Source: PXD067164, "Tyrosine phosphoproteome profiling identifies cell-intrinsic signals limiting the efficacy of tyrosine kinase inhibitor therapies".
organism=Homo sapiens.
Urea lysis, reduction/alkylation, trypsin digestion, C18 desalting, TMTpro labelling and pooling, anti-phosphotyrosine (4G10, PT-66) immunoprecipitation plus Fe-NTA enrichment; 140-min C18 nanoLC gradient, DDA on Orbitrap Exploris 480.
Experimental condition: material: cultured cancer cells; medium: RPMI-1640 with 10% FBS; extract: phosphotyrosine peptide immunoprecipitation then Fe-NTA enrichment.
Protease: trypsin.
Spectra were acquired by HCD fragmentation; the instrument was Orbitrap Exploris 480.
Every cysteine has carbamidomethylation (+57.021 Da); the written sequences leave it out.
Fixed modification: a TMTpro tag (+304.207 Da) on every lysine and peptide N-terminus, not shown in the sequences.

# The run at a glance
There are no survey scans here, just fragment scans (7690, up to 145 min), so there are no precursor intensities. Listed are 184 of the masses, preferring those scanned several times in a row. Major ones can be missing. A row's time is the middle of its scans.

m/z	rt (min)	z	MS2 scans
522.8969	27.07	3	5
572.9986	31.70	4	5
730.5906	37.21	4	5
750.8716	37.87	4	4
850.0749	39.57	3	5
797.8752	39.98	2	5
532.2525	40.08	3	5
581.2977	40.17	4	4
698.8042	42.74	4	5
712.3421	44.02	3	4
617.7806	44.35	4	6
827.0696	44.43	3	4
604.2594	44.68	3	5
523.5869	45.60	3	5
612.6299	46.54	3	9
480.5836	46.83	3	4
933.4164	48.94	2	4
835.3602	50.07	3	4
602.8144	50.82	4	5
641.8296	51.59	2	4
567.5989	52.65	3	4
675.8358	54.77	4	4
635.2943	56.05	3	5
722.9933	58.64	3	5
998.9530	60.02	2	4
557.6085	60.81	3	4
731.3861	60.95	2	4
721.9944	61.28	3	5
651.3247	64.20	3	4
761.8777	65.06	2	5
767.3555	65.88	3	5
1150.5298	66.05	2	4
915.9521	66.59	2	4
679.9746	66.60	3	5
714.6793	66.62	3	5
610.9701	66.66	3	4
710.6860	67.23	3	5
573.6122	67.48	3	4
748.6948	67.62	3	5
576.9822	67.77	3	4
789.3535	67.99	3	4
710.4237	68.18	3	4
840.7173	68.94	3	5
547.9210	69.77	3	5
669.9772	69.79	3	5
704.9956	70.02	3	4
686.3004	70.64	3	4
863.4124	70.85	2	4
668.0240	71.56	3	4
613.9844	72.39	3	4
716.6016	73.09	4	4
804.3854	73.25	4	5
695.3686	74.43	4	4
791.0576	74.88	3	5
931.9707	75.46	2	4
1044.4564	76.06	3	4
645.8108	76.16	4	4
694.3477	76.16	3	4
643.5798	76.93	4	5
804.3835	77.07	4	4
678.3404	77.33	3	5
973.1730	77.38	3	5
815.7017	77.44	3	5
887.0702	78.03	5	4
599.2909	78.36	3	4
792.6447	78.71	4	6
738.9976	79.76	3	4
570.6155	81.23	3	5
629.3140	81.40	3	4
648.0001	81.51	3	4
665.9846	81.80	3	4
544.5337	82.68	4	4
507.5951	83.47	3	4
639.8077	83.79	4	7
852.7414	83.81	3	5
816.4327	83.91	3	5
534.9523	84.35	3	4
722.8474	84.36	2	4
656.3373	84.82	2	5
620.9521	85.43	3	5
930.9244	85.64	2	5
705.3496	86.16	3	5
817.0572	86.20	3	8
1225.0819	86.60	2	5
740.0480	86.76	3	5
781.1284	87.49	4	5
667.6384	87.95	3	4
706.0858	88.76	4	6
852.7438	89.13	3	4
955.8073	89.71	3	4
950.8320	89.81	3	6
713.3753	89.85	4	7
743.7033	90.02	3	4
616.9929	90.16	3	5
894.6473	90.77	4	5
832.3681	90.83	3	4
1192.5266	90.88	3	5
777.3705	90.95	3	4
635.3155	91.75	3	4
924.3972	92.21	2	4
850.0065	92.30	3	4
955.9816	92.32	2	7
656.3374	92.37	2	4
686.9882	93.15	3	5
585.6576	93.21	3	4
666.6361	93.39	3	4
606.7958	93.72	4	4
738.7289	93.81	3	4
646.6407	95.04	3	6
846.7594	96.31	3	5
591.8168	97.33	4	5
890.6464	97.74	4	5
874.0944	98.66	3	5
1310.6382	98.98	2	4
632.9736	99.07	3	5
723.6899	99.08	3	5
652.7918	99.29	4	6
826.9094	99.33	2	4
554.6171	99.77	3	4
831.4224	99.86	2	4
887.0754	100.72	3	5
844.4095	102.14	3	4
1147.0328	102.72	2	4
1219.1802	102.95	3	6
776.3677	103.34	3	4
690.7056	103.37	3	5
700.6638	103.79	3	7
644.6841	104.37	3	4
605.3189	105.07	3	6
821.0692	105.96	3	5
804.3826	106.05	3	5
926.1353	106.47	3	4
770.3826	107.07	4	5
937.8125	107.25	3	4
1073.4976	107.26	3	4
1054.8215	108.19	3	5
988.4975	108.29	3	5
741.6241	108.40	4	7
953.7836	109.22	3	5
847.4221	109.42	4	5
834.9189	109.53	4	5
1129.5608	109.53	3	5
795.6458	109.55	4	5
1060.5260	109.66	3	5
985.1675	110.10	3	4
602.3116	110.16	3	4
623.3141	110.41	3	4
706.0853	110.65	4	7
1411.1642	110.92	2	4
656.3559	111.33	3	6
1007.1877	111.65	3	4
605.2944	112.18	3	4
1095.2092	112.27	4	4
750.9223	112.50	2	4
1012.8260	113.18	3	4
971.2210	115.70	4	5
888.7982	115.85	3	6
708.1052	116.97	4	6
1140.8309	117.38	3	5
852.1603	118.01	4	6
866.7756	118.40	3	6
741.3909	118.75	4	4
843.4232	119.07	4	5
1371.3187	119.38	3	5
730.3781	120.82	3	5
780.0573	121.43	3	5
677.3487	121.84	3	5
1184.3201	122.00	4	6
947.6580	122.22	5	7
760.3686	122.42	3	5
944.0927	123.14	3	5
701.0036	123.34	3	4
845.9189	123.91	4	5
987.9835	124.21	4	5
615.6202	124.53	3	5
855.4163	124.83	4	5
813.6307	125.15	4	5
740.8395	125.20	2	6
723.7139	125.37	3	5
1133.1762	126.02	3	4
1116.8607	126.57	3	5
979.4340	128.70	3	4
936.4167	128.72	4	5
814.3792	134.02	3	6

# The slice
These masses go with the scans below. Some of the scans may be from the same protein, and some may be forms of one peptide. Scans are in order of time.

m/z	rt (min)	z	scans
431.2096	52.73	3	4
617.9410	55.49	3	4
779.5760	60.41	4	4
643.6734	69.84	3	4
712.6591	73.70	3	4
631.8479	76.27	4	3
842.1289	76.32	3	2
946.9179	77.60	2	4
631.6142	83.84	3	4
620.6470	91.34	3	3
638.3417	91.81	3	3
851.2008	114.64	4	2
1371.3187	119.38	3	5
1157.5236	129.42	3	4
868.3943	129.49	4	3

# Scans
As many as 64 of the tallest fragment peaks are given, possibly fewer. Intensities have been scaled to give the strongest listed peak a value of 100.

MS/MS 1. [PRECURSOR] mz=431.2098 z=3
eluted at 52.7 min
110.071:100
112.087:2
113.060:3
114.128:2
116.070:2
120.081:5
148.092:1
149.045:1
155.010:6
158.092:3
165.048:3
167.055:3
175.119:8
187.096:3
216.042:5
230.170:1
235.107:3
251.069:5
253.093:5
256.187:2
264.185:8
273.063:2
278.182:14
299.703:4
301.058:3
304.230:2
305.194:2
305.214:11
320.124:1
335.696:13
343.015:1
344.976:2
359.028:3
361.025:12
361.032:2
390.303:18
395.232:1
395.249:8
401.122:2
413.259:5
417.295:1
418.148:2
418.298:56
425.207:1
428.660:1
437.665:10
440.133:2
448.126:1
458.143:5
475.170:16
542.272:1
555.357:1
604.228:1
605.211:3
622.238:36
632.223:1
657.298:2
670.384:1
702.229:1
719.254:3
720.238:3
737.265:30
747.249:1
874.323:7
Leading candidate: LHDFGY[Phospho]R
Estimated confidence: 99%
Protein: Nicotinamide phosphoribosyltransferase (NAMPT, P43490)
Peak identities: 110.071 Imm-H | 418.298 b1 | 622.238 y4 | 737.265 y5 | 390.303 a1 | 475.170 y3 | 278.182 b2(2+) | 335.696 b3(2+) | 305.214 whole tag | 437.665 y6(2+) | 175.119 y1 | 874.323 y6 | 216.042 Imm-Y(ph) | 253.093 int. HD | 120.081 Imm-F | 458.143 y3-17 | 605.211 y4-17 | 720.238 y5-17 | 158.092 y1-17 | 719.254 y5-18 | 301.058 int. GY[Phospho] | 418.148 y2 | 112.087 Imm-R-17 | 401.122 y2-17 | 273.063 int. GY[Phospho]-28 | 428.660 y6-18(2+) | 604.228 y4-18 | 448.126 int. FGY[Phospho] | 425.207 p-18(3+) | 555.357 b2 | 670.384 b3 | 320.124 int. DFG

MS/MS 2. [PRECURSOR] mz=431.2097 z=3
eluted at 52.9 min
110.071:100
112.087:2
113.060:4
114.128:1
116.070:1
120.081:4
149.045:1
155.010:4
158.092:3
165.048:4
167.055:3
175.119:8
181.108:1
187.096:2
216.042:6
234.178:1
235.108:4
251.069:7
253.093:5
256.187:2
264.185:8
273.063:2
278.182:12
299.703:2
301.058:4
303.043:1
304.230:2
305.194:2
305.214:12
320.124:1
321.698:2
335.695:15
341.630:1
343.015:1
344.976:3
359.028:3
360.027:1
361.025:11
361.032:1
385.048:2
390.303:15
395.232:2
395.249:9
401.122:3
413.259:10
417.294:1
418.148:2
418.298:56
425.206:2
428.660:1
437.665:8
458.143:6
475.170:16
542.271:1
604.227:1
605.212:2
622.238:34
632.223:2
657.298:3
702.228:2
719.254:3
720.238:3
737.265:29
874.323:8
Same precursor as scan 1 and at about the same time. Shared peaks include that scan's b3(2+), y1, y2, y3, y4, y5, y6 and y6(2+).
Leading candidate: LHDFGY[Phospho]R
Estimated confidence: 99%
Protein: Nicotinamide phosphoribosyltransferase (NAMPT, P43490)
Peak identities: 110.071 Imm-H | 418.298 b1 | 622.238 y4 | 737.265 y5 | 475.170 y3 | 390.303 a1 | 335.695 b3(2+) | 278.182 b2(2+) | 305.214 whole tag | 175.119 y1 | 874.323 y6 | 437.665 y6(2+) | 458.143 y3-17 | 216.042 Imm-Y(ph) | 253.093 int. HD | 120.081 Imm-F | 301.058 int. GY[Phospho] | 158.092 y1-17 | 401.122 y2-17 | 719.254 y5-18 | 720.238 y5-17 | 605.212 y4-17 | 418.148 y2 | 425.206 p-18(3+) | 273.063 int. GY[Phospho]-28 | 112.087 Imm-R-17 | 428.660 y6-18(2+) | 320.124 int. DFG | 604.227 y4-18

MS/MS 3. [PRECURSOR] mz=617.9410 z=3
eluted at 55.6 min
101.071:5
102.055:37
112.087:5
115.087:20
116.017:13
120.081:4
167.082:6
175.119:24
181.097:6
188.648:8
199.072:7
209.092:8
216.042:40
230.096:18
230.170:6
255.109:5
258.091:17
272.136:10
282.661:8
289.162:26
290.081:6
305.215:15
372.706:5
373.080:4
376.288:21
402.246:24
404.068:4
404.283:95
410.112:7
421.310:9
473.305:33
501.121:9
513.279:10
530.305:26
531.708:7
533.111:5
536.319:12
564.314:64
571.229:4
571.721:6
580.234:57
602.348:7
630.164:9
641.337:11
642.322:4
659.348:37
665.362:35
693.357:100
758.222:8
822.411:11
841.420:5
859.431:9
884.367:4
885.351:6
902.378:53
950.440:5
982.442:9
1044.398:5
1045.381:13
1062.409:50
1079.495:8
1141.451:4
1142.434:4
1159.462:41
Leading candidate: VCEPCY[Phospho]EQLNR
Estimated confidence: 99%
Protein: Hepatocyte growth factor-regulated tyrosine kinase substrate (HGS, O14964)
Peak identities: 693.357 b3 | 404.283 b1 | 564.314 b2 | 580.234 y8(2+) | 902.378 y6 | 1062.409 y7 | 1159.462 y8 | 216.042 Imm-Y(ph) | 102.055 Imm-E | 659.348 y5 | 665.362 a3 | 530.305 y4 | 289.162 y2 | 402.246 y3 | 175.119 y1 | 376.288 a1 | 230.096 int. PC-28 | 258.091 int. PC | 305.215 whole tag | 1045.381 y7-17 | 536.319 a2 | 641.337 y5-18 | 272.136 y2-17 | 513.279 y4-17 | 501.121 int. PCY[Phospho] | 630.164 int. EPCY[Phospho] | 758.222 int. PCY[Phospho]EQ | 531.708 y7(2+) | 290.081 int. CE | 885.351 y6-17 | 571.721 y8-17(2+) | 950.440 b5 | 1044.398 y7-18 | 533.111 int. CY[Phospho]E | 101.071 Imm-Q | 112.087 Imm-R-17 | 884.367 y6-18 | 642.322 y5-17 | 1142.434 y8-17 | 1141.451 y8-18 | 373.080 int. Y[Phospho]E | 571.229 y8-18(2+) | 404.068 int. CY[Phospho]

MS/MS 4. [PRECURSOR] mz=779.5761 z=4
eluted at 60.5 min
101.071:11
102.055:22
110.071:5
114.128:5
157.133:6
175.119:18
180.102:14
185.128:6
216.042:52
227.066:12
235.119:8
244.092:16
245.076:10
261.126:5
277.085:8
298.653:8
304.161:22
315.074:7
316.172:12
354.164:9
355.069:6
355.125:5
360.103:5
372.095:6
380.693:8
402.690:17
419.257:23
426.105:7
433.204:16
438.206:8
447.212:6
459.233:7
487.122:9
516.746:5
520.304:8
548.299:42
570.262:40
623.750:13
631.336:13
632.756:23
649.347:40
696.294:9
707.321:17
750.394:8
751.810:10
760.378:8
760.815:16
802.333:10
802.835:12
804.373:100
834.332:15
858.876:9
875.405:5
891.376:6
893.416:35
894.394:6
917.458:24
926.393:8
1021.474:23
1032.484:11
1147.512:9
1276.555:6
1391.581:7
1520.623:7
Leading candidate: NETEDQY[Phospho]ALM[Oxidation]EDEDDLPHHEER
Estimated confidence: 99%
Protein: Phosphatidylinositol 3-kinase regulatory subunit beta (PIK3R2, O00459)
Peak identities: 804.373 y6 | 216.042 Imm-Y(ph) | 548.299 b2 | 570.262 y4 | 649.347 b3 | 893.416 b5 | 917.458 y7 | 419.257 b1 | 1021.474 b6 | 304.161 y2 | 102.055 Imm-E | 175.119 y1 | 707.321 y5 | 402.690 y6(2+) | 244.092 int. DQ | 433.204 y3 | 760.815 y12(2+) | 834.332 y13(2+) | 631.336 b3-18 | 227.066 int. ED-18 | 802.835 y13-64(2+) M+1 | 1032.484 y8 | 101.071 Imm-Q | 245.076 int. ED | 751.810 y12-18(2+) | 802.333 y13-64(2+) | 1147.512 y9 | 487.122 int. DQY[Phospho] | 354.164 y5(2+) | 696.294 y11(2+) | 277.085 int. M[Oxidation]E | 760.378 b4-18 | 926.393 y15(2+) | 520.304 a2 | 235.119 int. PH | 1391.581 y11 | 459.233 y7(2+) | 315.074 int. Y[Phospho]A | 1520.623 y12 | 185.128 int. AL | 894.394 y15-64(2+) | 157.133 int. AL-28 | 1276.555 y10 | 372.095 int. QY[Phospho] | 875.405 b5-18 | 360.103 int. DED | 110.071 Imm-H | 516.746 y8(2+) | 261.126 int. LM[Oxidation]

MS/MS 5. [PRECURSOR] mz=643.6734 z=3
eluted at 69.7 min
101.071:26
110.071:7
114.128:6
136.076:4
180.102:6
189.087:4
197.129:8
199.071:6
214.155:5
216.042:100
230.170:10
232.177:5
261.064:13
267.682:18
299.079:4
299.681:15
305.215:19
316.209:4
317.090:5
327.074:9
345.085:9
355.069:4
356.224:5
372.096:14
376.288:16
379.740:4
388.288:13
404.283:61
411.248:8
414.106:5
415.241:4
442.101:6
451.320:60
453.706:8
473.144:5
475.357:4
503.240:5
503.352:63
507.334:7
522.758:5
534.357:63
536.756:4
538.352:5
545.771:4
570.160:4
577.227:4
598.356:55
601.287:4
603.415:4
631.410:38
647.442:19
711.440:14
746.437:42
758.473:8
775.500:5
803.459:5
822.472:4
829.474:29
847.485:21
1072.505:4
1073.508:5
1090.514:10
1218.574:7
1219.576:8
Leading candidate: VVQDTY[Phospho]QIM[Oxidation]K
Estimated confidence: 99%
Protein: Hepatocyte growth factor-regulated tyrosine kinase substrate (HGS, O14964)
Peak identities: 216.042 Imm-Y(ph) | 503.352 b2 | 534.357 y2-64 | 404.283 b1 | 451.320 y1 | 598.356 y2 | 746.437 b4 | 631.410 b3 | 829.474 b5-18 | 101.071 Imm-Q | 847.485 b5 | 305.215 whole tag | 647.442 y3-64 | 267.682 y2-64(2+) | 376.288 a1 | 299.681 y2(2+) | 711.440 y3 | 372.096 int. Y[Phospho]Q | 1090.514 b6 | 345.085 int. TY[Phospho] | 327.074 int. TY[Phospho]-18 | 1219.576 b7 M+1 | 1218.574 b7 | 356.224 y3(2+) | 317.090 int. TY[Phospho]-28 | 1073.508 b6-18 M+1 | 473.144 int. TY[Phospho]Q | 775.500 y4-64 | 1072.505 b6-18 | 136.076 Imm-Y | 822.472 y4-17 | 603.415 a3 | 475.357 a2

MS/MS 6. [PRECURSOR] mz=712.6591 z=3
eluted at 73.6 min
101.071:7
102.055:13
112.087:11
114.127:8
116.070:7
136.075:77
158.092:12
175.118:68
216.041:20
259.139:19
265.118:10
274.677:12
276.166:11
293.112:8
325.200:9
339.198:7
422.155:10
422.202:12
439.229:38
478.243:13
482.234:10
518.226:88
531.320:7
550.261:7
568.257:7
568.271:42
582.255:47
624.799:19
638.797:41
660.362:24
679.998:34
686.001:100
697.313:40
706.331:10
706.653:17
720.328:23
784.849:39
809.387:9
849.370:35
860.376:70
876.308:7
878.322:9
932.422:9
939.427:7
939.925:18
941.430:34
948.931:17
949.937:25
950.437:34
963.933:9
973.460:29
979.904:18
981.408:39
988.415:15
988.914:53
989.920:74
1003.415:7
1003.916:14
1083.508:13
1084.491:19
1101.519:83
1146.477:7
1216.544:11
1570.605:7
Leading candidate: SREY[Phospho]DQLYEEYTR
Estimated confidence: 99%
Protein: Phosphatidylinositol 3-kinase regulatory subunit beta (PIK3R2, O00459)
Peak identities: 518.226 b5(2+) | 1101.519 y8 | 136.075 Imm-Y | 860.376 y6 | 175.118 y1 | 582.255 b6(2+) | 568.271 y4 | 638.797 b7(2+) | 697.313 y5 | 784.849 b9(2+) | 439.229 y3 | 849.370 b10(2+) | 679.998 p-98(3+) | 973.460 y7 | 660.362 b3-17 | 720.328 b8(2+) | 216.041 Imm-Y(ph) | 259.139 y2-17 | 1084.491 y8-17 | 706.653 p-18(3+) | 1083.508 y8-18 | 102.055 Imm-E | 422.202 y3-17 | 274.677 b2(2+) | 158.092 y1-17 | 276.166 y2 | 112.087 Imm-R-17 | 1216.544 y9 | 265.118 int. YT | 422.155 int. YEE | 293.112 int. YE | 339.198 b3(2+) | 1146.477 b6-17 | 101.071 Imm-Q | 1570.605 y11-18 | 550.261 y4-18 | 531.320 b2-17

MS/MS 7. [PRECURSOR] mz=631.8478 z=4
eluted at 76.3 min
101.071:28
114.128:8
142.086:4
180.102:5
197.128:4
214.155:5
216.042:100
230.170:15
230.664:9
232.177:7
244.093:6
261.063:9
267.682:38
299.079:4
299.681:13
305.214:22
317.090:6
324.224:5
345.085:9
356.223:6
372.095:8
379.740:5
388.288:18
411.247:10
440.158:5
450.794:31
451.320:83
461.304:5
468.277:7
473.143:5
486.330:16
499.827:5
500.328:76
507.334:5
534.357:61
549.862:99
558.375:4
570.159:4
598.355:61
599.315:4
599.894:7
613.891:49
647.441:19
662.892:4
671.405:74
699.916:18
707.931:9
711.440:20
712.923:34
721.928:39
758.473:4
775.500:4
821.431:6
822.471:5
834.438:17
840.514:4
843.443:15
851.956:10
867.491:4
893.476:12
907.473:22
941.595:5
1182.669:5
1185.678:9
Relative to scan 5, the neutral mass is about 595.36 Da heavier. Shared peaks include scan 5's y1, y2, y2(2+), y3 and y3(2+).
Leading candidate: YKVVQDTY[Phospho]QIM[Oxidation]K
Estimated confidence: 95%
Protein: Hepatocyte growth factor-regulated tyrosine kinase substrate (HGS, O14964)
Peak identities: 216.042 Imm-Y(ph) | 549.862 b4(2+) | 451.320 y1 | 500.328 b3(2+) | 671.405 b6(2+) | 598.355 y2 | 534.357 y2-64 | 613.891 b5(2+) | 721.928 b7(2+) | 267.682 y2-64(2+) | 712.923 b7-18(2+) | 450.794 b2(2+) | 101.071 Imm-Q | 907.473 b9(2+) | 305.214 whole tag | 711.440 y3 | 647.441 y3-64 | 834.438 b8-18(2+) | 843.443 b8(2+) | 299.681 y2(2+) | 345.085 int. TY[Phospho] | 372.095 int. Y[Phospho]Q | 468.277 b1 | 244.093 int. QD | 356.223 y3(2+) | 317.090 int. TY[Phospho]-28 | 324.224 y3-64(2+) | 822.471 y4-17 | 473.143 int. TY[Phospho]Q | 662.892 b6-17(2+) | 775.500 y4-64

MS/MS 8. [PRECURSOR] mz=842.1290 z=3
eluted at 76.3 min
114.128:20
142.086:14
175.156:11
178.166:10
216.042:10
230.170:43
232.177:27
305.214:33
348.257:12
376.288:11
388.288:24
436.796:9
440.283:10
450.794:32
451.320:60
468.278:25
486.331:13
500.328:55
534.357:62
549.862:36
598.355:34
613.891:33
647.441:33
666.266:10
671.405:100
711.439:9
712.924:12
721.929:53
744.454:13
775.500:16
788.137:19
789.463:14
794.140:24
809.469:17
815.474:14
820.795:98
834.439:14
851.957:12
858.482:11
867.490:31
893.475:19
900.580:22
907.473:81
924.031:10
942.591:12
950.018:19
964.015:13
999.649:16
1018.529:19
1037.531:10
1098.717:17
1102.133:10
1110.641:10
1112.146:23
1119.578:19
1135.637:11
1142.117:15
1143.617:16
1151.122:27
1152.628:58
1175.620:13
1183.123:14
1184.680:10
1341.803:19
Same neutral mass as scan 7, in a different charge state and at about the same time. The peaks in common include that scan's b4(2+), b5(2+), b6(2+), b7(2+), b9(2+), y1, y2 and y3.
Leading candidate: YKVVQDTY[Phospho]QIM[Oxidation]K
Estimated confidence: 95%
Lower-ranked matches: YKVVQDT[Phospho]YQIM[Oxidation]K (prob. 5%)
Localization is not certain.
Protein: Hepatocyte growth factor-regulated tyrosine kinase substrate (HGS, O14964)
Peak identities, taking the likeliest candidate: 671.405 b6(2+) | 820.795 p-64(3+) | 907.473 b9(2+) | 534.357 y2-64 | 451.320 y1 | 500.328 b3(2+) | 721.929 b7(2+) | 549.862 b4(2+) | 598.355 y2 | 613.891 b5(2+) | 647.441 y3-64 | 305.214 whole tag | 450.794 b2(2+) | 468.278 b1 | 900.580 b2 | 1341.803 b6 | 1018.529 y5-64 | 1119.578 y6-64 | 809.469 p-98(3+) | 1098.717 b4 | 999.649 b3 | 775.500 y4-64 | 834.439 b8-18(2+) | 964.015 b10(2+) | 712.924 b7-18(2+) | 216.042 Imm-Y(ph) | 1037.531 b11(2+) | 440.283 a1 | 711.439 y3

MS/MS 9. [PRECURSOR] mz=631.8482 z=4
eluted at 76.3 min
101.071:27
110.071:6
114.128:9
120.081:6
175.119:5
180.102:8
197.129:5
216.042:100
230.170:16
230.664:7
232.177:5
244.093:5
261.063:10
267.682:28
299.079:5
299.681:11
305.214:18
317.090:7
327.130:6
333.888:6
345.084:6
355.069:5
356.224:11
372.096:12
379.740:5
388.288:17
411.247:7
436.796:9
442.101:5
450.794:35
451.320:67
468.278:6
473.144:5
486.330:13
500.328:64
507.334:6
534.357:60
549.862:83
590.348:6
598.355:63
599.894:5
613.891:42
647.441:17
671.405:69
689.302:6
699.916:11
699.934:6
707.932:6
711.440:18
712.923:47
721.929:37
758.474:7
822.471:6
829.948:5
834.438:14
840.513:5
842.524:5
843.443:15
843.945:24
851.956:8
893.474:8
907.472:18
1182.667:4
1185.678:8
Same neutral mass as scan 8, in a different charge state and at about the same time. The peaks in common include scan 8's b4(2+), b5(2+), b6(2+), b7(2+), b9(2+), y1, y2 and y3.
Leading candidate: YKVVQDTY[Phospho]QIM[Oxidation]K
Estimated confidence: 98%
Protein: Hepatocyte growth factor-regulated tyrosine kinase substrate (HGS, O14964)
Peak identities: 216.042 Imm-Y(ph) | 549.862 b4(2+) | 671.405 b6(2+) | 451.320 y1 | 500.328 b3(2+) | 598.355 y2 | 534.357 y2-64 | 712.923 b7-18(2+) | 613.891 b5(2+) | 721.929 b7(2+) | 450.794 b2(2+) | 267.682 y2-64(2+) | 101.071 Imm-Q | 843.945 b8(2+) M+1 | 711.440 y3 | 305.214 whole tag | 907.472 b9(2+) | 647.441 y3-64 | 843.443 b8(2+) | 834.438 b8-18(2+) | 372.096 int. Y[Phospho]Q | 356.224 y3(2+) | 299.681 y2(2+) | 317.090 int. TY[Phospho]-28 | 345.084 int. TY[Phospho] | 468.278 b1 | 822.471 y4-17 | 244.093 int. QD | 473.144 int. TY[Phospho]Q

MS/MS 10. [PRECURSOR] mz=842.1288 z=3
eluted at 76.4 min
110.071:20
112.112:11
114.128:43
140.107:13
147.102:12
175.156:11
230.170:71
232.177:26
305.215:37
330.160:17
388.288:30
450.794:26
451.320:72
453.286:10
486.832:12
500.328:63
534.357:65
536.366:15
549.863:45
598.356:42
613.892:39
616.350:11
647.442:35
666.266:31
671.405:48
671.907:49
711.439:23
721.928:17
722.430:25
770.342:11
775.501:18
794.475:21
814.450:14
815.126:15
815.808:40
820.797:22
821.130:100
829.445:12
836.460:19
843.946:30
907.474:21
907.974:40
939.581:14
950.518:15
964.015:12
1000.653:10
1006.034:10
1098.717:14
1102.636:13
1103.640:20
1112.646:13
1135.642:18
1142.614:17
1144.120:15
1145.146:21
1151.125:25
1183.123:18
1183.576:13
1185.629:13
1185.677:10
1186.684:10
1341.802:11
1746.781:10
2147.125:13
Same precursor as scan 8 and at about the same time. Recurring here: that scan's b6, b6(2+), b7(2+), b9(2+), b10(2+), y1, y2 and y3.
Leading candidate: YKVVQDTY[Phospho]QIM[Oxidation]K
Estimated confidence: 99%
Protein: Hepatocyte growth factor-regulated tyrosine kinase substrate (HGS, O14964)
Peak identities: 451.320 y1 | 534.357 y2-64 | 500.328 b3(2+) | 671.907 b6(2+) M+1 | 671.405 b6(2+) | 549.863 b4(2+) | 598.356 y2 | 907.974 b9(2+) M+1 | 613.892 b5(2+) | 305.215 whole tag | 647.442 y3-64 | 450.794 b2(2+) | 722.430 b7(2+) M+1 | 711.439 y3 | 820.797 p-64(3+) | 907.474 b9(2+) | 836.460 p-17(3+) | 775.501 y4-64 | 721.928 b7(2+) | 1098.717 b4 | 1183.576 y6 | 964.015 b10(2+) | 1341.802 b6

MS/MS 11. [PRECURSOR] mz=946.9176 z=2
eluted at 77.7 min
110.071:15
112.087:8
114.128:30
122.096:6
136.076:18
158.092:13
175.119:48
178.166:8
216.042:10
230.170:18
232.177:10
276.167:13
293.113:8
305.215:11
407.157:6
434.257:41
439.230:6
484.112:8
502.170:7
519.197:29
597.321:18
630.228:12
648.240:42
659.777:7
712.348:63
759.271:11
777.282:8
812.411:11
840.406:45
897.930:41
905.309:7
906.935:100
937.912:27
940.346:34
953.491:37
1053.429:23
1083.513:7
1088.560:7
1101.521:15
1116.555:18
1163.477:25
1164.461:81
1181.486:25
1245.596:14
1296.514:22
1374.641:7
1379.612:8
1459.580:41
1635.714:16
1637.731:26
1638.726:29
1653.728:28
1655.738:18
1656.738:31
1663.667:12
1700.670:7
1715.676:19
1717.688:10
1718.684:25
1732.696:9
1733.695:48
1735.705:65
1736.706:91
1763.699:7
Leading candidate: EYDQLYEEY[Phospho]TR
Estimated confidence: 99%
Protein: Phosphatidylinositol 3-kinase regulatory subunit beta (PIK3R2, O00459)
Peak identities: 1164.461 y8-17 | 712.348 b3 | 175.119 y1 | 840.406 b4 | 648.240 y4 | 1459.580 y10 | 434.257 b1 | 897.930 p-98(2+) | 953.491 b5 | 940.346 y6 | 519.197 y3 | 937.912 p-18(2+) | 1163.477 y8-18 | 1181.486 y8 | 1053.429 y7 | 1296.514 y9 | 136.076 Imm-Y | 597.321 b2 | 1116.555 b6 | 1245.596 b7 | 276.167 y2 | 158.092 y1-17 | 630.228 y4-18 | 812.411 a4 | 305.215 whole tag | 759.271 y5-18 | 216.042 Imm-Y(ph) | 112.087 Imm-R-17 | 293.113 int. YE | 777.282 y5 | 1088.560 a6 | 1374.641 b8 | 502.170 y3-17 | 407.157 int. YDQ

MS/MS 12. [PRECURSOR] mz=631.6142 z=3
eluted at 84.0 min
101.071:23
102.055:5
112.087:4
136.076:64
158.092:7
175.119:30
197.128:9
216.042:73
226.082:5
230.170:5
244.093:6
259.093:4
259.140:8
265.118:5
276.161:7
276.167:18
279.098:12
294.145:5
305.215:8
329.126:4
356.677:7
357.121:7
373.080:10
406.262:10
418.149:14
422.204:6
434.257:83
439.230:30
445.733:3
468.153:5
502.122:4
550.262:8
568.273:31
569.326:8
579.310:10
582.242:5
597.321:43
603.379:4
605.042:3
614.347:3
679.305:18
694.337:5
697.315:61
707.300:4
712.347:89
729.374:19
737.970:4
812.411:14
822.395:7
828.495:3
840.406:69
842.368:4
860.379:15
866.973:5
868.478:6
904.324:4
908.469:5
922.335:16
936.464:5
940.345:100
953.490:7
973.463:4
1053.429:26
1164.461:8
The same neutral mass as scan 11, at another charge, but 6 min later. A modification may sit on another residue here, which would move the fragments between the two sites. Recurring here: that scan's b2, b3, b4, b5, y1, y2, y6 and y7.
Leading candidate: EYDQLY[Phospho]EEYTR
Estimated confidence: 99%
Protein: Phosphatidylinositol 3-kinase regulatory subunit beta (PIK3R2, O00459)
Peak identities: 940.345 y6 | 712.347 b3 | 434.257 b1 | 216.042 Imm-Y(ph) | 840.406 b4 | 136.076 Imm-Y | 697.315 y5 | 597.321 b2 | 568.273 y4 | 439.230 y3 | 175.119 y1 | 1053.429 y7 | 101.071 Imm-Q | 679.305 y5-18 | 276.167 y2 | 922.335 y6-18 | 812.411 a4 | 279.098 int. YD | 579.310 b2-18 | 373.080 int. Y[Phospho]E | 406.262 a1 | 305.215 whole tag | 1164.461 y8-17 | 259.140 y2-17 | 569.326 a2 | 550.262 y4-18 | 953.490 b5 | 357.121 int. LY[Phospho] | 822.395 b4-18 | 158.092 y1-17 | 422.204 y3-17 | 244.093 int. DQ | 102.055 Imm-E | 936.464 b5-17 | 582.242 y8-18(2+) | 265.118 int. YT | 694.337 b3-18 | 329.126 int. LY[Phospho]-28 | 112.087 Imm-R-17 | 259.093 int. EE | 502.122 int. Y[Phospho]EE

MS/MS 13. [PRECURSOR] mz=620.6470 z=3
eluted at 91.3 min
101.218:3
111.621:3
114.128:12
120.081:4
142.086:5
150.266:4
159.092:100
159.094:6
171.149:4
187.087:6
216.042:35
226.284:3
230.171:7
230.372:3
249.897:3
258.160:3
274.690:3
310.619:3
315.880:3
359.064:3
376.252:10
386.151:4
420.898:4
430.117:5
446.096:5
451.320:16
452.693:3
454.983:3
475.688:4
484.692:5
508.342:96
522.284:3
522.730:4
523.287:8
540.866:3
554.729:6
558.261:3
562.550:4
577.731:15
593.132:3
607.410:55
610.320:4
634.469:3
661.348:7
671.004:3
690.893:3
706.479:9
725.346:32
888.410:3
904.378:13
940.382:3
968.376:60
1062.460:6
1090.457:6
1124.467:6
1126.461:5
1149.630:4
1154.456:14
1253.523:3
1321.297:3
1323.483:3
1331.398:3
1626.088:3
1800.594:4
Leading candidate: AM[Oxidation]SDY[Phospho]WVVGK
Estimated confidence: 99%
Protein: Vacuolar fusion protein CCZ1 homolog (CCZ1, P86791)
Peak identities: 159.092 Imm-W | 508.342 y2 | 968.376 b5 | 607.410 y3 | 216.042 Imm-Y(ph) | 725.346 b4 | 451.320 y1 | 1154.456 b6 | 904.378 b5-64 | 376.252 b1 | 706.479 y4 | 523.287 b2 | 661.348 b4-64 | 1090.457 b6-64 | 1126.461 a6 | 446.096 int. SDY[Phospho] | 430.117 int. Y[Phospho]W | 610.320 b3 | 1253.523 b7 | 359.064 int. DY[Phospho] | 940.382 a5 | 593.132 int. M[Oxidation]SDY[Phospho]

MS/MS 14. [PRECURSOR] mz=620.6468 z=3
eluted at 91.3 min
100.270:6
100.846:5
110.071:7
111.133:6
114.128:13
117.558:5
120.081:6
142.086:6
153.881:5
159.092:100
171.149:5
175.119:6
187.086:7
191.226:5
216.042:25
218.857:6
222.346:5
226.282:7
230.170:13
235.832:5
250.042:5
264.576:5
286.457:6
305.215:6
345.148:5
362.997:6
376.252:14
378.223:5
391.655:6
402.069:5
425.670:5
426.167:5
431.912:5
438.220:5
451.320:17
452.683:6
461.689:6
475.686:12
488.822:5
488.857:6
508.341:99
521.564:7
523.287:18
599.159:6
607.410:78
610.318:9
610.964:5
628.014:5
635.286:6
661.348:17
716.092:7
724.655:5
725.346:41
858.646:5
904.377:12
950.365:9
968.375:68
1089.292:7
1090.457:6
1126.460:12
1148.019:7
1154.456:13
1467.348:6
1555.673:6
The same precursor as scan 13 and at about the same time. Recurring here: that scan's b2, b3, b4, b5, b6, y1, y2 and y3.
Leading candidate: AM[Oxidation]SDY[Phospho]WVVGK
Estimated confidence: 99%
Protein: Vacuolar fusion protein CCZ1 homolog (CCZ1, P86791)
Peak identities: 159.092 Imm-W | 508.341 y2 | 607.410 y3 | 968.375 b5 | 725.346 b4 | 216.042 Imm-Y(ph) | 523.287 b2 | 661.348 b4-64 | 451.320 y1 | 376.252 b1 | 1154.456 b6 | 904.377 b5-64 | 1126.460 a6 | 950.365 b5-18 | 610.318 b3 | 305.215 whole tag | 1090.457 b6-64

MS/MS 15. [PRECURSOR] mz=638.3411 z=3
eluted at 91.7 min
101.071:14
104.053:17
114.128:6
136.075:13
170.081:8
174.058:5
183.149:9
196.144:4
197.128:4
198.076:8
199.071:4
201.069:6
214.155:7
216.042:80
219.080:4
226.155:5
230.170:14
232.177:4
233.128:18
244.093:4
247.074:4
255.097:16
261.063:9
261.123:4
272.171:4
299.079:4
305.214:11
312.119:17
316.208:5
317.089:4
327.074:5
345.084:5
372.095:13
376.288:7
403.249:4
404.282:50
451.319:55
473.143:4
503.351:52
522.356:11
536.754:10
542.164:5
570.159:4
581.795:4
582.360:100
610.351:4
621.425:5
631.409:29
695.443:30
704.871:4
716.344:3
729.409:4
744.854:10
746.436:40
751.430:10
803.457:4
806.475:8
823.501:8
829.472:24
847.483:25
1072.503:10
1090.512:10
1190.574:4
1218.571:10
Against scan 5, the neutral mass is about 16.00 Da lighter. Shared peaks include scan 5's b1, b2, b3, b4, b5, b6, b7 and y1. Moved by the same mass: scan 5's y2 to 582.360, y3 to 695.443.
Leading candidate: VVQDTY[Phospho]QIMK
Estimated confidence: 99%
Protein: Hepatocyte growth factor-regulated tyrosine kinase substrate (HGS, O14964)
Peak identities: 582.360 y2 | 216.042 Imm-Y(ph) | 451.319 y1 | 503.351 b2 | 404.282 b1 | 746.436 b4 | 695.443 y3 | 631.409 b3 | 847.483 b5 | 829.472 b5-18 | 104.053 Imm-M | 101.071 Imm-Q | 136.075 Imm-Y | 372.095 int. Y[Phospho]Q | 305.214 whole tag | 1218.571 b7 | 1090.512 b6 | 1072.503 b6-18 | 806.475 y4-17 | 823.501 y4 | 376.288 a1 | 327.074 int. TY[Phospho]-18 | 345.084 int. TY[Phospho] | 729.409 b4-17 | 244.093 int. QD | 473.143 int. TY[Phospho]Q | 317.089 int. TY[Phospho]-28 | 1190.574 a7

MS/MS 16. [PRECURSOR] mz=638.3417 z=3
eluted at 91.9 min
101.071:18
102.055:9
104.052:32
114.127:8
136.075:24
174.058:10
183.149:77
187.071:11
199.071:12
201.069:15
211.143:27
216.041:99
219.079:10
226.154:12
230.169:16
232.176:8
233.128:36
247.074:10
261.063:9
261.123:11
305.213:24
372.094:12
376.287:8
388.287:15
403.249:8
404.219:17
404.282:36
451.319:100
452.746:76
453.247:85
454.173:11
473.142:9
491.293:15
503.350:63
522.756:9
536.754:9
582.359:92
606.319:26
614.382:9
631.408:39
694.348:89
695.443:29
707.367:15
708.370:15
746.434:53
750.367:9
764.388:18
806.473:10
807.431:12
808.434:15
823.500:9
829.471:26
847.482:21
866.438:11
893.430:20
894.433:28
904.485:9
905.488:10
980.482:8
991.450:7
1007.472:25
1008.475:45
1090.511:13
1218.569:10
Same precursor as scan 15 and at about the same time. Shared peaks include scan 15's b4, b5, b6, b7, y1, y2, y3 and y4.
Leading candidate: VVQDTY[Phospho]QIMK
Estimated confidence: 99%
Protein: Hepatocyte growth factor-regulated tyrosine kinase substrate (HGS, O14964)
Peak identities: 451.319 y1 | 216.041 Imm-Y(ph) | 582.359 y2 | 503.350 b2 | 746.434 b4 | 631.408 b3 | 404.282 b1 | 104.052 Imm-M | 695.443 y3 | 829.471 b5-18 | 305.213 whole tag | 136.075 Imm-Y | 847.482 b5 | 101.071 Imm-Q | 1090.511 b6 | 1218.569 b7 | 806.473 y4-17 | 823.500 y4 | 473.142 int. TY[Phospho]Q | 614.382 b3-17 | 376.287 a1

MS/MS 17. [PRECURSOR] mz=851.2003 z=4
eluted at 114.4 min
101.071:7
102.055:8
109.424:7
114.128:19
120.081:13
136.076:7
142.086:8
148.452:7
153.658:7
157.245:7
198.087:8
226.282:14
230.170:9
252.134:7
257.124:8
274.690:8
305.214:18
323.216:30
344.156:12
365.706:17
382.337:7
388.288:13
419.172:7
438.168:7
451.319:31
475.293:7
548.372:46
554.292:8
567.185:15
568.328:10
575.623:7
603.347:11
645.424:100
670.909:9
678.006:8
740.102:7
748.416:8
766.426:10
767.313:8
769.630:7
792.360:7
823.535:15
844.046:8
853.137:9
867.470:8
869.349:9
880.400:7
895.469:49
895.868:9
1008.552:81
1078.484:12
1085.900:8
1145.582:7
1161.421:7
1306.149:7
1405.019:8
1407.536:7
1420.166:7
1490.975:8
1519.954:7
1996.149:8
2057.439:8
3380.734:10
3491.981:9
Leading candidate: ATSTTELPPEY[Phospho]LTSPLSQQSQLPPK
Estimated confidence: 75%
Lower-ranked matches: ATSTTELPPEYLTS[Phospho]PLSQQSQLPPK (prob. 5%); other (prob. 20%)
Localization is not certain.
Protein: Hepatocyte growth factor-regulated tyrosine kinase substrate (HGS, O14964)
Peak identities, taking the likeliest candidate: 645.424 y3 | 1008.552 b7 | 895.469 b6 | 548.372 y2 | 451.319 y1 | 323.216 y3(2+) | 305.214 whole tag | 567.185 int. PPEY[Phospho] | 344.156 int. SQQ | 766.426 b5 | 257.124 int. QQ | 748.416 b5-18 | 867.470 a6 | 102.055 Imm-E | 554.292 int. PLSQQ | 274.690 y2(2+) | 136.076 Imm-Y | 101.071 Imm-Q

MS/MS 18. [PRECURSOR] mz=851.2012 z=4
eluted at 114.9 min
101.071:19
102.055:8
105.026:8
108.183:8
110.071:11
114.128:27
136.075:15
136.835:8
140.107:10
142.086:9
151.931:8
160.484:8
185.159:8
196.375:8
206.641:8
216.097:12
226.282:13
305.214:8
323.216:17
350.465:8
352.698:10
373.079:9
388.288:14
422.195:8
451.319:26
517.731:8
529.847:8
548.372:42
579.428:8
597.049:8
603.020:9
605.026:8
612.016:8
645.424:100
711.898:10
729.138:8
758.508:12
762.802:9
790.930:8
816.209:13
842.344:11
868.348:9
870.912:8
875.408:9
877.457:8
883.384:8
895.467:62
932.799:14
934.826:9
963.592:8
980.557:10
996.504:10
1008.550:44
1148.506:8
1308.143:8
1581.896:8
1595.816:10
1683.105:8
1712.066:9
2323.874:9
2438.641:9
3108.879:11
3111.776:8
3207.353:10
Leading candidate: ATSTTELPPEY[Phospho]LTSPLSQQSQLPPK
Estimated confidence: 75%
Lower-ranked matches: ATSTTELPPEYLTS[Phospho]PLSQQSQLPPK (prob. 10%); other (prob. 15%)
Localization is not certain.
Protein: Hepatocyte growth factor-regulated tyrosine kinase substrate (HGS, O14964), if the peptide is right
Peak identities, taking the likeliest candidate: 645.424 y3 | 895.467 b6 | 1008.550 b7 | 548.372 y2 | 451.319 y1 | 101.071 Imm-Q | 323.216 y3(2+) | 136.075 Imm-Y | 758.508 y4 | 980.557 a7 | 102.055 Imm-E | 305.214 whole tag | 877.457 b6-18

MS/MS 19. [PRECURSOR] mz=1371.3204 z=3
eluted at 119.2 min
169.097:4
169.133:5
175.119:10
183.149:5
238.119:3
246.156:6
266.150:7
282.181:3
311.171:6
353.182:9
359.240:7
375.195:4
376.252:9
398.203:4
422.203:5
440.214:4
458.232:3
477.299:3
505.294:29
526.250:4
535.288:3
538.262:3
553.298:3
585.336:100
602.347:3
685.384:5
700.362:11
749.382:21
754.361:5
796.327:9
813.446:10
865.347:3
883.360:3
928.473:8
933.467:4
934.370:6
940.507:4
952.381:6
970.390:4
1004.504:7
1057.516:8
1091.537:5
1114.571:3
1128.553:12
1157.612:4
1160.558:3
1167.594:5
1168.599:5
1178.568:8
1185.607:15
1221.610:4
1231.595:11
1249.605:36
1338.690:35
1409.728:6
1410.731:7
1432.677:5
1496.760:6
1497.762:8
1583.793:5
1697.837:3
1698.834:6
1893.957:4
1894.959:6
Leading candidate: AEPM[Oxidation]PSASSAPPASSLY[Phospho]SSPVNSSAPLAEDIDPELAR
Estimated confidence: 50%
Lower-ranked matches: AEPM[Oxidation]PSASSAPPASSLYSS[Phospho]PVNSSAPLAEDIDPELAR (prob. 25%); AEPM[Oxidation]PSASSAPPASS[Phospho]LYSSPVNSSAPLAEDIDPELAR (prob. 5%); AEPM[Oxidation]PSASSAPPAS[Phospho]SLYSSPVNSSAPLAEDIDPELAR (prob. 5%)
Localization is not certain.
Protein: Hepatocyte growth factor-regulated tyrosine kinase substrate (HGS, O14964)
Peak identities, taking the likeliest candidate: 585.336 y5 | 1249.605 b10 | 1338.690 y12 | 505.294 b2 | 749.382 b4 | 1185.607 b10-64 | 1128.553 y10 | 700.362 y6 | 1231.595 b10-18 | 175.119 y1 | 813.446 y7 | 353.182 int. SAPP | 376.252 b1 | 1178.568 b9 | 928.473 y8 | 1057.516 y9 | 1497.762 y14 M+1 | 1410.731 y13 M+1 | 359.240 y3 | 266.150 int. APP | 1004.504 b7 | 1496.760 y14 | 1894.959 y18 M+1 | 1409.728 y13 | 1698.834 y16 M+1 | 311.171 int. PVN | 246.156 y2 | 1091.537 b8 | 1583.793 y15 | 685.384 b4-64 | 1221.610 a10 | 526.250 int. PLAED | 933.467 b6 | 940.507 b7-64 | 1893.957 y18 | 398.203 int. SPVN | 169.097 int. AP | 440.214 int. PPASS | 553.298 int. PPASSL | 1697.837 y16 | 1114.571 b9-64 | 282.181 int. APL | 602.347 b3 | 1160.558 b9-18 | 477.299 a2

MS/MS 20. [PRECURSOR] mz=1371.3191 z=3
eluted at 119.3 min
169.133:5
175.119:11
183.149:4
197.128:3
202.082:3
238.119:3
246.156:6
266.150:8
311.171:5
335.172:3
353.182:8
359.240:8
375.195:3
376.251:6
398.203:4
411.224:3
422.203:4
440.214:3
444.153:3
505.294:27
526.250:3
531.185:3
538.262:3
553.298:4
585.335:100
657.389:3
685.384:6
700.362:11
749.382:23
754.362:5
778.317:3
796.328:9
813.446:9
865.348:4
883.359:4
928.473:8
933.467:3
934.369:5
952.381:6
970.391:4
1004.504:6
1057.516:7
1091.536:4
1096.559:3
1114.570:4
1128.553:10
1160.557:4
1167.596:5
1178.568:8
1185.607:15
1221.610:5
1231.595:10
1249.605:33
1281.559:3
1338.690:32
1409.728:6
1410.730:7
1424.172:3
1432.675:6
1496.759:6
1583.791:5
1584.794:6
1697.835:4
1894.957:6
Leading candidate: AEPM[Oxidation]PSASSAPPASSLY[Phospho]SSPVNSSAPLAEDIDPELAR
Estimated confidence: 45%
Lower-ranked matches: AEPM[Oxidation]PSASSAPPASSLYSS[Phospho]PVNSSAPLAEDIDPELAR (prob. 30%); AEPM[Oxidation]PSASSAPPASSLYS[Phospho]SPVNSSAPLAEDIDPELAR (prob. 10%); AEPM[Oxidation]PSASSAPPASS[Phospho]LYSSPVNSSAPLAEDIDPELAR (prob. 5%)
Localization is not certain.
Protein: Hepatocyte growth factor-regulated tyrosine kinase substrate (HGS, O14964)
Peak identities, taking the likeliest candidate: 585.335 y5 | 1249.605 b10 | 1338.690 y12 | 505.294 b2 | 749.382 b4 | 1185.607 b10-64 | 700.362 y6 | 175.119 y1 | 1231.595 b10-18 | 1128.553 y10 | 813.446 y7 | 1178.568 b9 | 353.182 int. SAPP | 266.150 int. APP | 359.240 y3 | 928.473 y8 | 1410.730 y13 M+1 | 1057.516 y9 | 376.251 b1 | 685.384 b4-64 | 1004.504 b7 | 246.156 y2 | 1584.794 y15 M+1 | 1409.728 y13 | 1496.759 y14 | 1583.791 y15 | 311.171 int. PVN | 169.133 int. PV-28 | 1221.610 a10 | 553.298 int. PPASSL | 1697.835 y16 | 1160.557 b9-18 | 1114.570 b9-64 | 1091.536 b8 | 398.203 int. SPVN | 526.250 int. PLAED | 933.467 b6 | 444.153 int. SLY[Phospho] | 197.128 int. PV | 531.185 int. SSLY[Phospho] | 411.224 int. PLAE | 440.214 int. PPASS | 202.082 int. NS

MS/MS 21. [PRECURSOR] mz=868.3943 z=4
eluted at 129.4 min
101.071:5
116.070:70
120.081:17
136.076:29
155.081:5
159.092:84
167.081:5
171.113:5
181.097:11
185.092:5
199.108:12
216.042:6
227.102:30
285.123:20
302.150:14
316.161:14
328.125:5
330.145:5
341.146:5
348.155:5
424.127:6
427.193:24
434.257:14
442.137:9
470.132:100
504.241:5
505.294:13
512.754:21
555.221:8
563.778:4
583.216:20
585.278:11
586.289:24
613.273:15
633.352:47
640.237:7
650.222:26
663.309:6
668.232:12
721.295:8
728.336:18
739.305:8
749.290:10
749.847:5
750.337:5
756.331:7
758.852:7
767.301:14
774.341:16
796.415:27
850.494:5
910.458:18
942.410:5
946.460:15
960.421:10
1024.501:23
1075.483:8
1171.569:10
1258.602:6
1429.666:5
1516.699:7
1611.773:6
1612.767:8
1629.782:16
Leading candidate: EAQYNNFSGNSLPEY[Phospho]PTVPSYPGSGQWP
Estimated confidence: 80%
Lower-ranked matches: EAQYNNFSGNSLPEYPT[Phospho]VPSYPGSGQWP (prob. 15%)
Localization is not certain.
Protein: Secretory carrier-associated membrane protein 4 (SCAMP4, Q969E2)
Peak identities, taking the likeliest candidate: 470.132 int. PEY[Phospho] | 159.092 Imm-W | 116.070 y1 | 633.352 b3 | 227.102 int. PE | 136.076 Imm-Y | 796.415 b4 | 427.193 int. PGSGQ | 1024.501 b6 | 583.216 int. LPEY[Phospho] | 728.336 y7 | 910.458 b5 | 120.081 Imm-F | 1629.782 b12 | 613.273 y6-18 | 302.150 y2 | 434.257 b1 | 767.301 int. PEY[Phospho]PTV | 505.294 b2 | 668.232 int. PEY[Phospho]PT | 199.108 int. PT | 181.097 int. PT-18 | 1171.569 b7 | 960.421 y9-18 | 442.137 int. Y[Phospho]PT | 1075.483 y10 | 1612.767 b12-17 | 1516.699 b11 | 424.127 int. Y[Phospho]PT-18 | 216.042 Imm-Y(ph) | 1258.602 b8 | 1611.773 b12-18 | 155.081 int. PG | 101.071 Imm-Q | 330.145 int. PSY-18 | 167.081 int. PS-18 | 185.092 int. PS | 171.113 int. PT-28 | 1429.666 b10 | 348.155 int. PSY

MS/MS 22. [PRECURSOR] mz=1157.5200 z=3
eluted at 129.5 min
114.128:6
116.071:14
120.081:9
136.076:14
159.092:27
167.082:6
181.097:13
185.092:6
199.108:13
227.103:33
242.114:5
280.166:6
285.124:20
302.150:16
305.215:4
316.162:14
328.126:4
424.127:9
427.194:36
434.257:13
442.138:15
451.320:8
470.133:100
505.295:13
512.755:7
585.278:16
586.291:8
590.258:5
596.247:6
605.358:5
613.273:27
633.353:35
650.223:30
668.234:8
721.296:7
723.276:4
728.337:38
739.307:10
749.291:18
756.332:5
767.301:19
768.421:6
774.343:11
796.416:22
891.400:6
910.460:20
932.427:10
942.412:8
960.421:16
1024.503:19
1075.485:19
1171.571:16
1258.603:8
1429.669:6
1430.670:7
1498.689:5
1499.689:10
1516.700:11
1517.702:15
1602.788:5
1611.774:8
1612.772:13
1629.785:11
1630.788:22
Leading candidate: EAQYNNFSGNSLPEY[Phospho]PTVPSYPGSGQWP
Estimated confidence: 70%
Lower-ranked matches: EAQYNNFSGNSLPEYPT[Phospho]VPSYPGSGQWP (prob. 25%)
Localization is not certain.
Protein: Secretory carrier-associated membrane protein 4 (SCAMP4, Q969E2)
Peak identities, taking the likeliest candidate: 470.133 int. PEY[Phospho] | 728.337 y7 | 427.194 int. PGSGQ | 633.353 b3 | 227.103 int. PE | 613.273 y6-18 | 159.092 Imm-W | 796.416 b4 | 1630.788 b12 M+1 | 910.460 b5 | 1024.503 b6 | 767.301 int. PEY[Phospho]PTV | 1075.485 y10 | 960.421 y9-18 | 302.150 y2 | 1171.571 b7 | 1517.702 b11 M+1 | 442.138 int. Y[Phospho]PT | 136.076 Imm-Y | 116.071 y1 | 505.295 b2 | 199.108 int. PT | 434.257 b1 | 181.097 int. PT-18 | 1612.772 b12-18 M+1 | 1629.785 b12 | 1516.700 b11 | 120.081 Imm-F | 424.127 int. Y[Phospho]PT-18 | 668.234 int. PEY[Phospho]PT | 1258.603 b8 | 1611.774 b12-18 | 1430.670 b10 M+1 | 1429.669 b10 | 768.421 a4 | 891.400 y8 | 167.082 int. PS-18 | 185.092 int. PS | 242.114 int. PGS | 605.358 a3 | 1498.689 b11-18 | 305.215 whole tag

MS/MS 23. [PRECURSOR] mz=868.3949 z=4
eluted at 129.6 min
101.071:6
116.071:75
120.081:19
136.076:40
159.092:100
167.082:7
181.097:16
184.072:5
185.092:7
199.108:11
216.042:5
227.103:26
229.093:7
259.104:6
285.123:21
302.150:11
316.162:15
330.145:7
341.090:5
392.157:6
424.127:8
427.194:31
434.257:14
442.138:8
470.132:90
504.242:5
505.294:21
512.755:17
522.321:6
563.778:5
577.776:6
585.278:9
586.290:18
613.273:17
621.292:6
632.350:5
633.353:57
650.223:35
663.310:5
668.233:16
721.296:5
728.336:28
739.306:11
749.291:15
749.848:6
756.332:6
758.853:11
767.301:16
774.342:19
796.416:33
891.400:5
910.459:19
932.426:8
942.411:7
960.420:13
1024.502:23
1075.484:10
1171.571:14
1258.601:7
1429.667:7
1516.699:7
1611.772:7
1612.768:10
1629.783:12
Leading candidate: EAQYNNFSGNSLPEY[Phospho]PTVPSYPGSGQWP
Estimated confidence: 80%
Lower-ranked matches: EAQYNNFSGNSLPEYPT[Phospho]VPSYPGSGQWP (prob. 15%)
Localization is not certain.
Protein: Secretory carrier-associated membrane protein 4 (SCAMP4, Q969E2)
Peak identities, taking the likeliest candidate: 159.092 Imm-W | 470.132 int. PEY[Phospho] | 116.071 y1 | 633.353 b3 | 136.076 Imm-Y | 796.416 b4 | 427.194 int. PGSGQ | 728.336 y7 | 227.103 int. PE | 1024.502 b6 | 505.294 b2 | 120.081 Imm-F | 910.459 b5 | 613.273 y6-18 | 767.301 int. PEY[Phospho]PTV | 668.233 int. PEY[Phospho]PT | 181.097 int. PT-18 | 1171.571 b7 | 434.257 b1 | 960.420 y9-18 | 1629.783 b12 | 199.108 int. PT | 302.150 y2 | 1612.768 b12-17 | 1075.484 y10 | 424.127 int. Y[Phospho]PT-18 | 442.138 int. Y[Phospho]PT | 1429.667 b10 | 1516.699 b11 | 1611.772 b12-18 | 167.082 int. PS-18 | 185.092 int. PS | 1258.601 b8 | 229.093 int. NN | 392.157 int. YNN | 259.104 int. SGN | 101.071 Imm-Q | 341.090 int. Y[Phospho]P | 891.400 y8 | 216.042 Imm-Y(ph)

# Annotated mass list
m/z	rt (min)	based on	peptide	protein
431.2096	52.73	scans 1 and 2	LHDFGY[Phospho]R	NAMPT
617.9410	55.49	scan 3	VCEPCY[Phospho]EQLNR	HGS
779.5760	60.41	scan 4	NETEDQY[Phospho]ALM[Oxidation]EDEDDLPHHEER	PIK3R2
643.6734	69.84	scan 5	VVQDTY[Phospho]QIM[Oxidation]K	HGS
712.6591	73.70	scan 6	SREY[Phospho]DQLYEEYTR	PIK3R2
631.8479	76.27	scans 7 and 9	YKVVQDTY[Phospho]QIM[Oxidation]K	HGS
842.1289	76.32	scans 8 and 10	YKVVQDTY[Phospho]QIM[Oxidation]K	HGS
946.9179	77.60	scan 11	EYDQLYEEY[Phospho]TR	PIK3R2
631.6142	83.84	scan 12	EYDQLY[Phospho]EEYTR	PIK3R2
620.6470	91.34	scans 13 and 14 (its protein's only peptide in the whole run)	AM[Oxidation]SDY[Phospho]WVVGK	CCZ1 (rests on one peptide)
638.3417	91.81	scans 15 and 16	VVQDTY[Phospho]QIMK	HGS
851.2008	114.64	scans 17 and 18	ATSTTELPPEY[Phospho]LTSPLSQQSQLPPK (site uncertain)	HGS
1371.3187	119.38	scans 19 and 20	AEPM[Oxidation]PSASSAPPASSLY[Phospho]SSPVNSSAPLAEDIDPELAR (site uncertain)	HGS
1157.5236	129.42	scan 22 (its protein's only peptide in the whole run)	EAQYNNFSGNSLPEY[Phospho]PTVPSYPGSGQWP (site uncertain)	SCAMP4 (rests on one peptide)
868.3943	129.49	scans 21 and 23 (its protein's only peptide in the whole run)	EAQYNNFSGNSLPEY[Phospho]PTVPSYPGSGQWP (site uncertain)	SCAMP4 (rests on one peptide)

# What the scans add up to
- Scans 3, 5, 7, 8, 9, 10, 15, 16, 17, 19 and 20: 5 peptides of Hepatocyte growth factor-regulated tyrosine kinase substrate (HGS, O14964). These scans cover residues 125-136, 211-221, 227-251 and 292-328 of its 777 residues. Scan 18 may belong here too.
- Scans 4, 6, 11 and 12: 3 peptides of Phosphatidylinositol 3-kinase regulatory subunit beta (PIK3R2, O00459). These scans cover residues 457-469 and 599-620 of its 728 residues.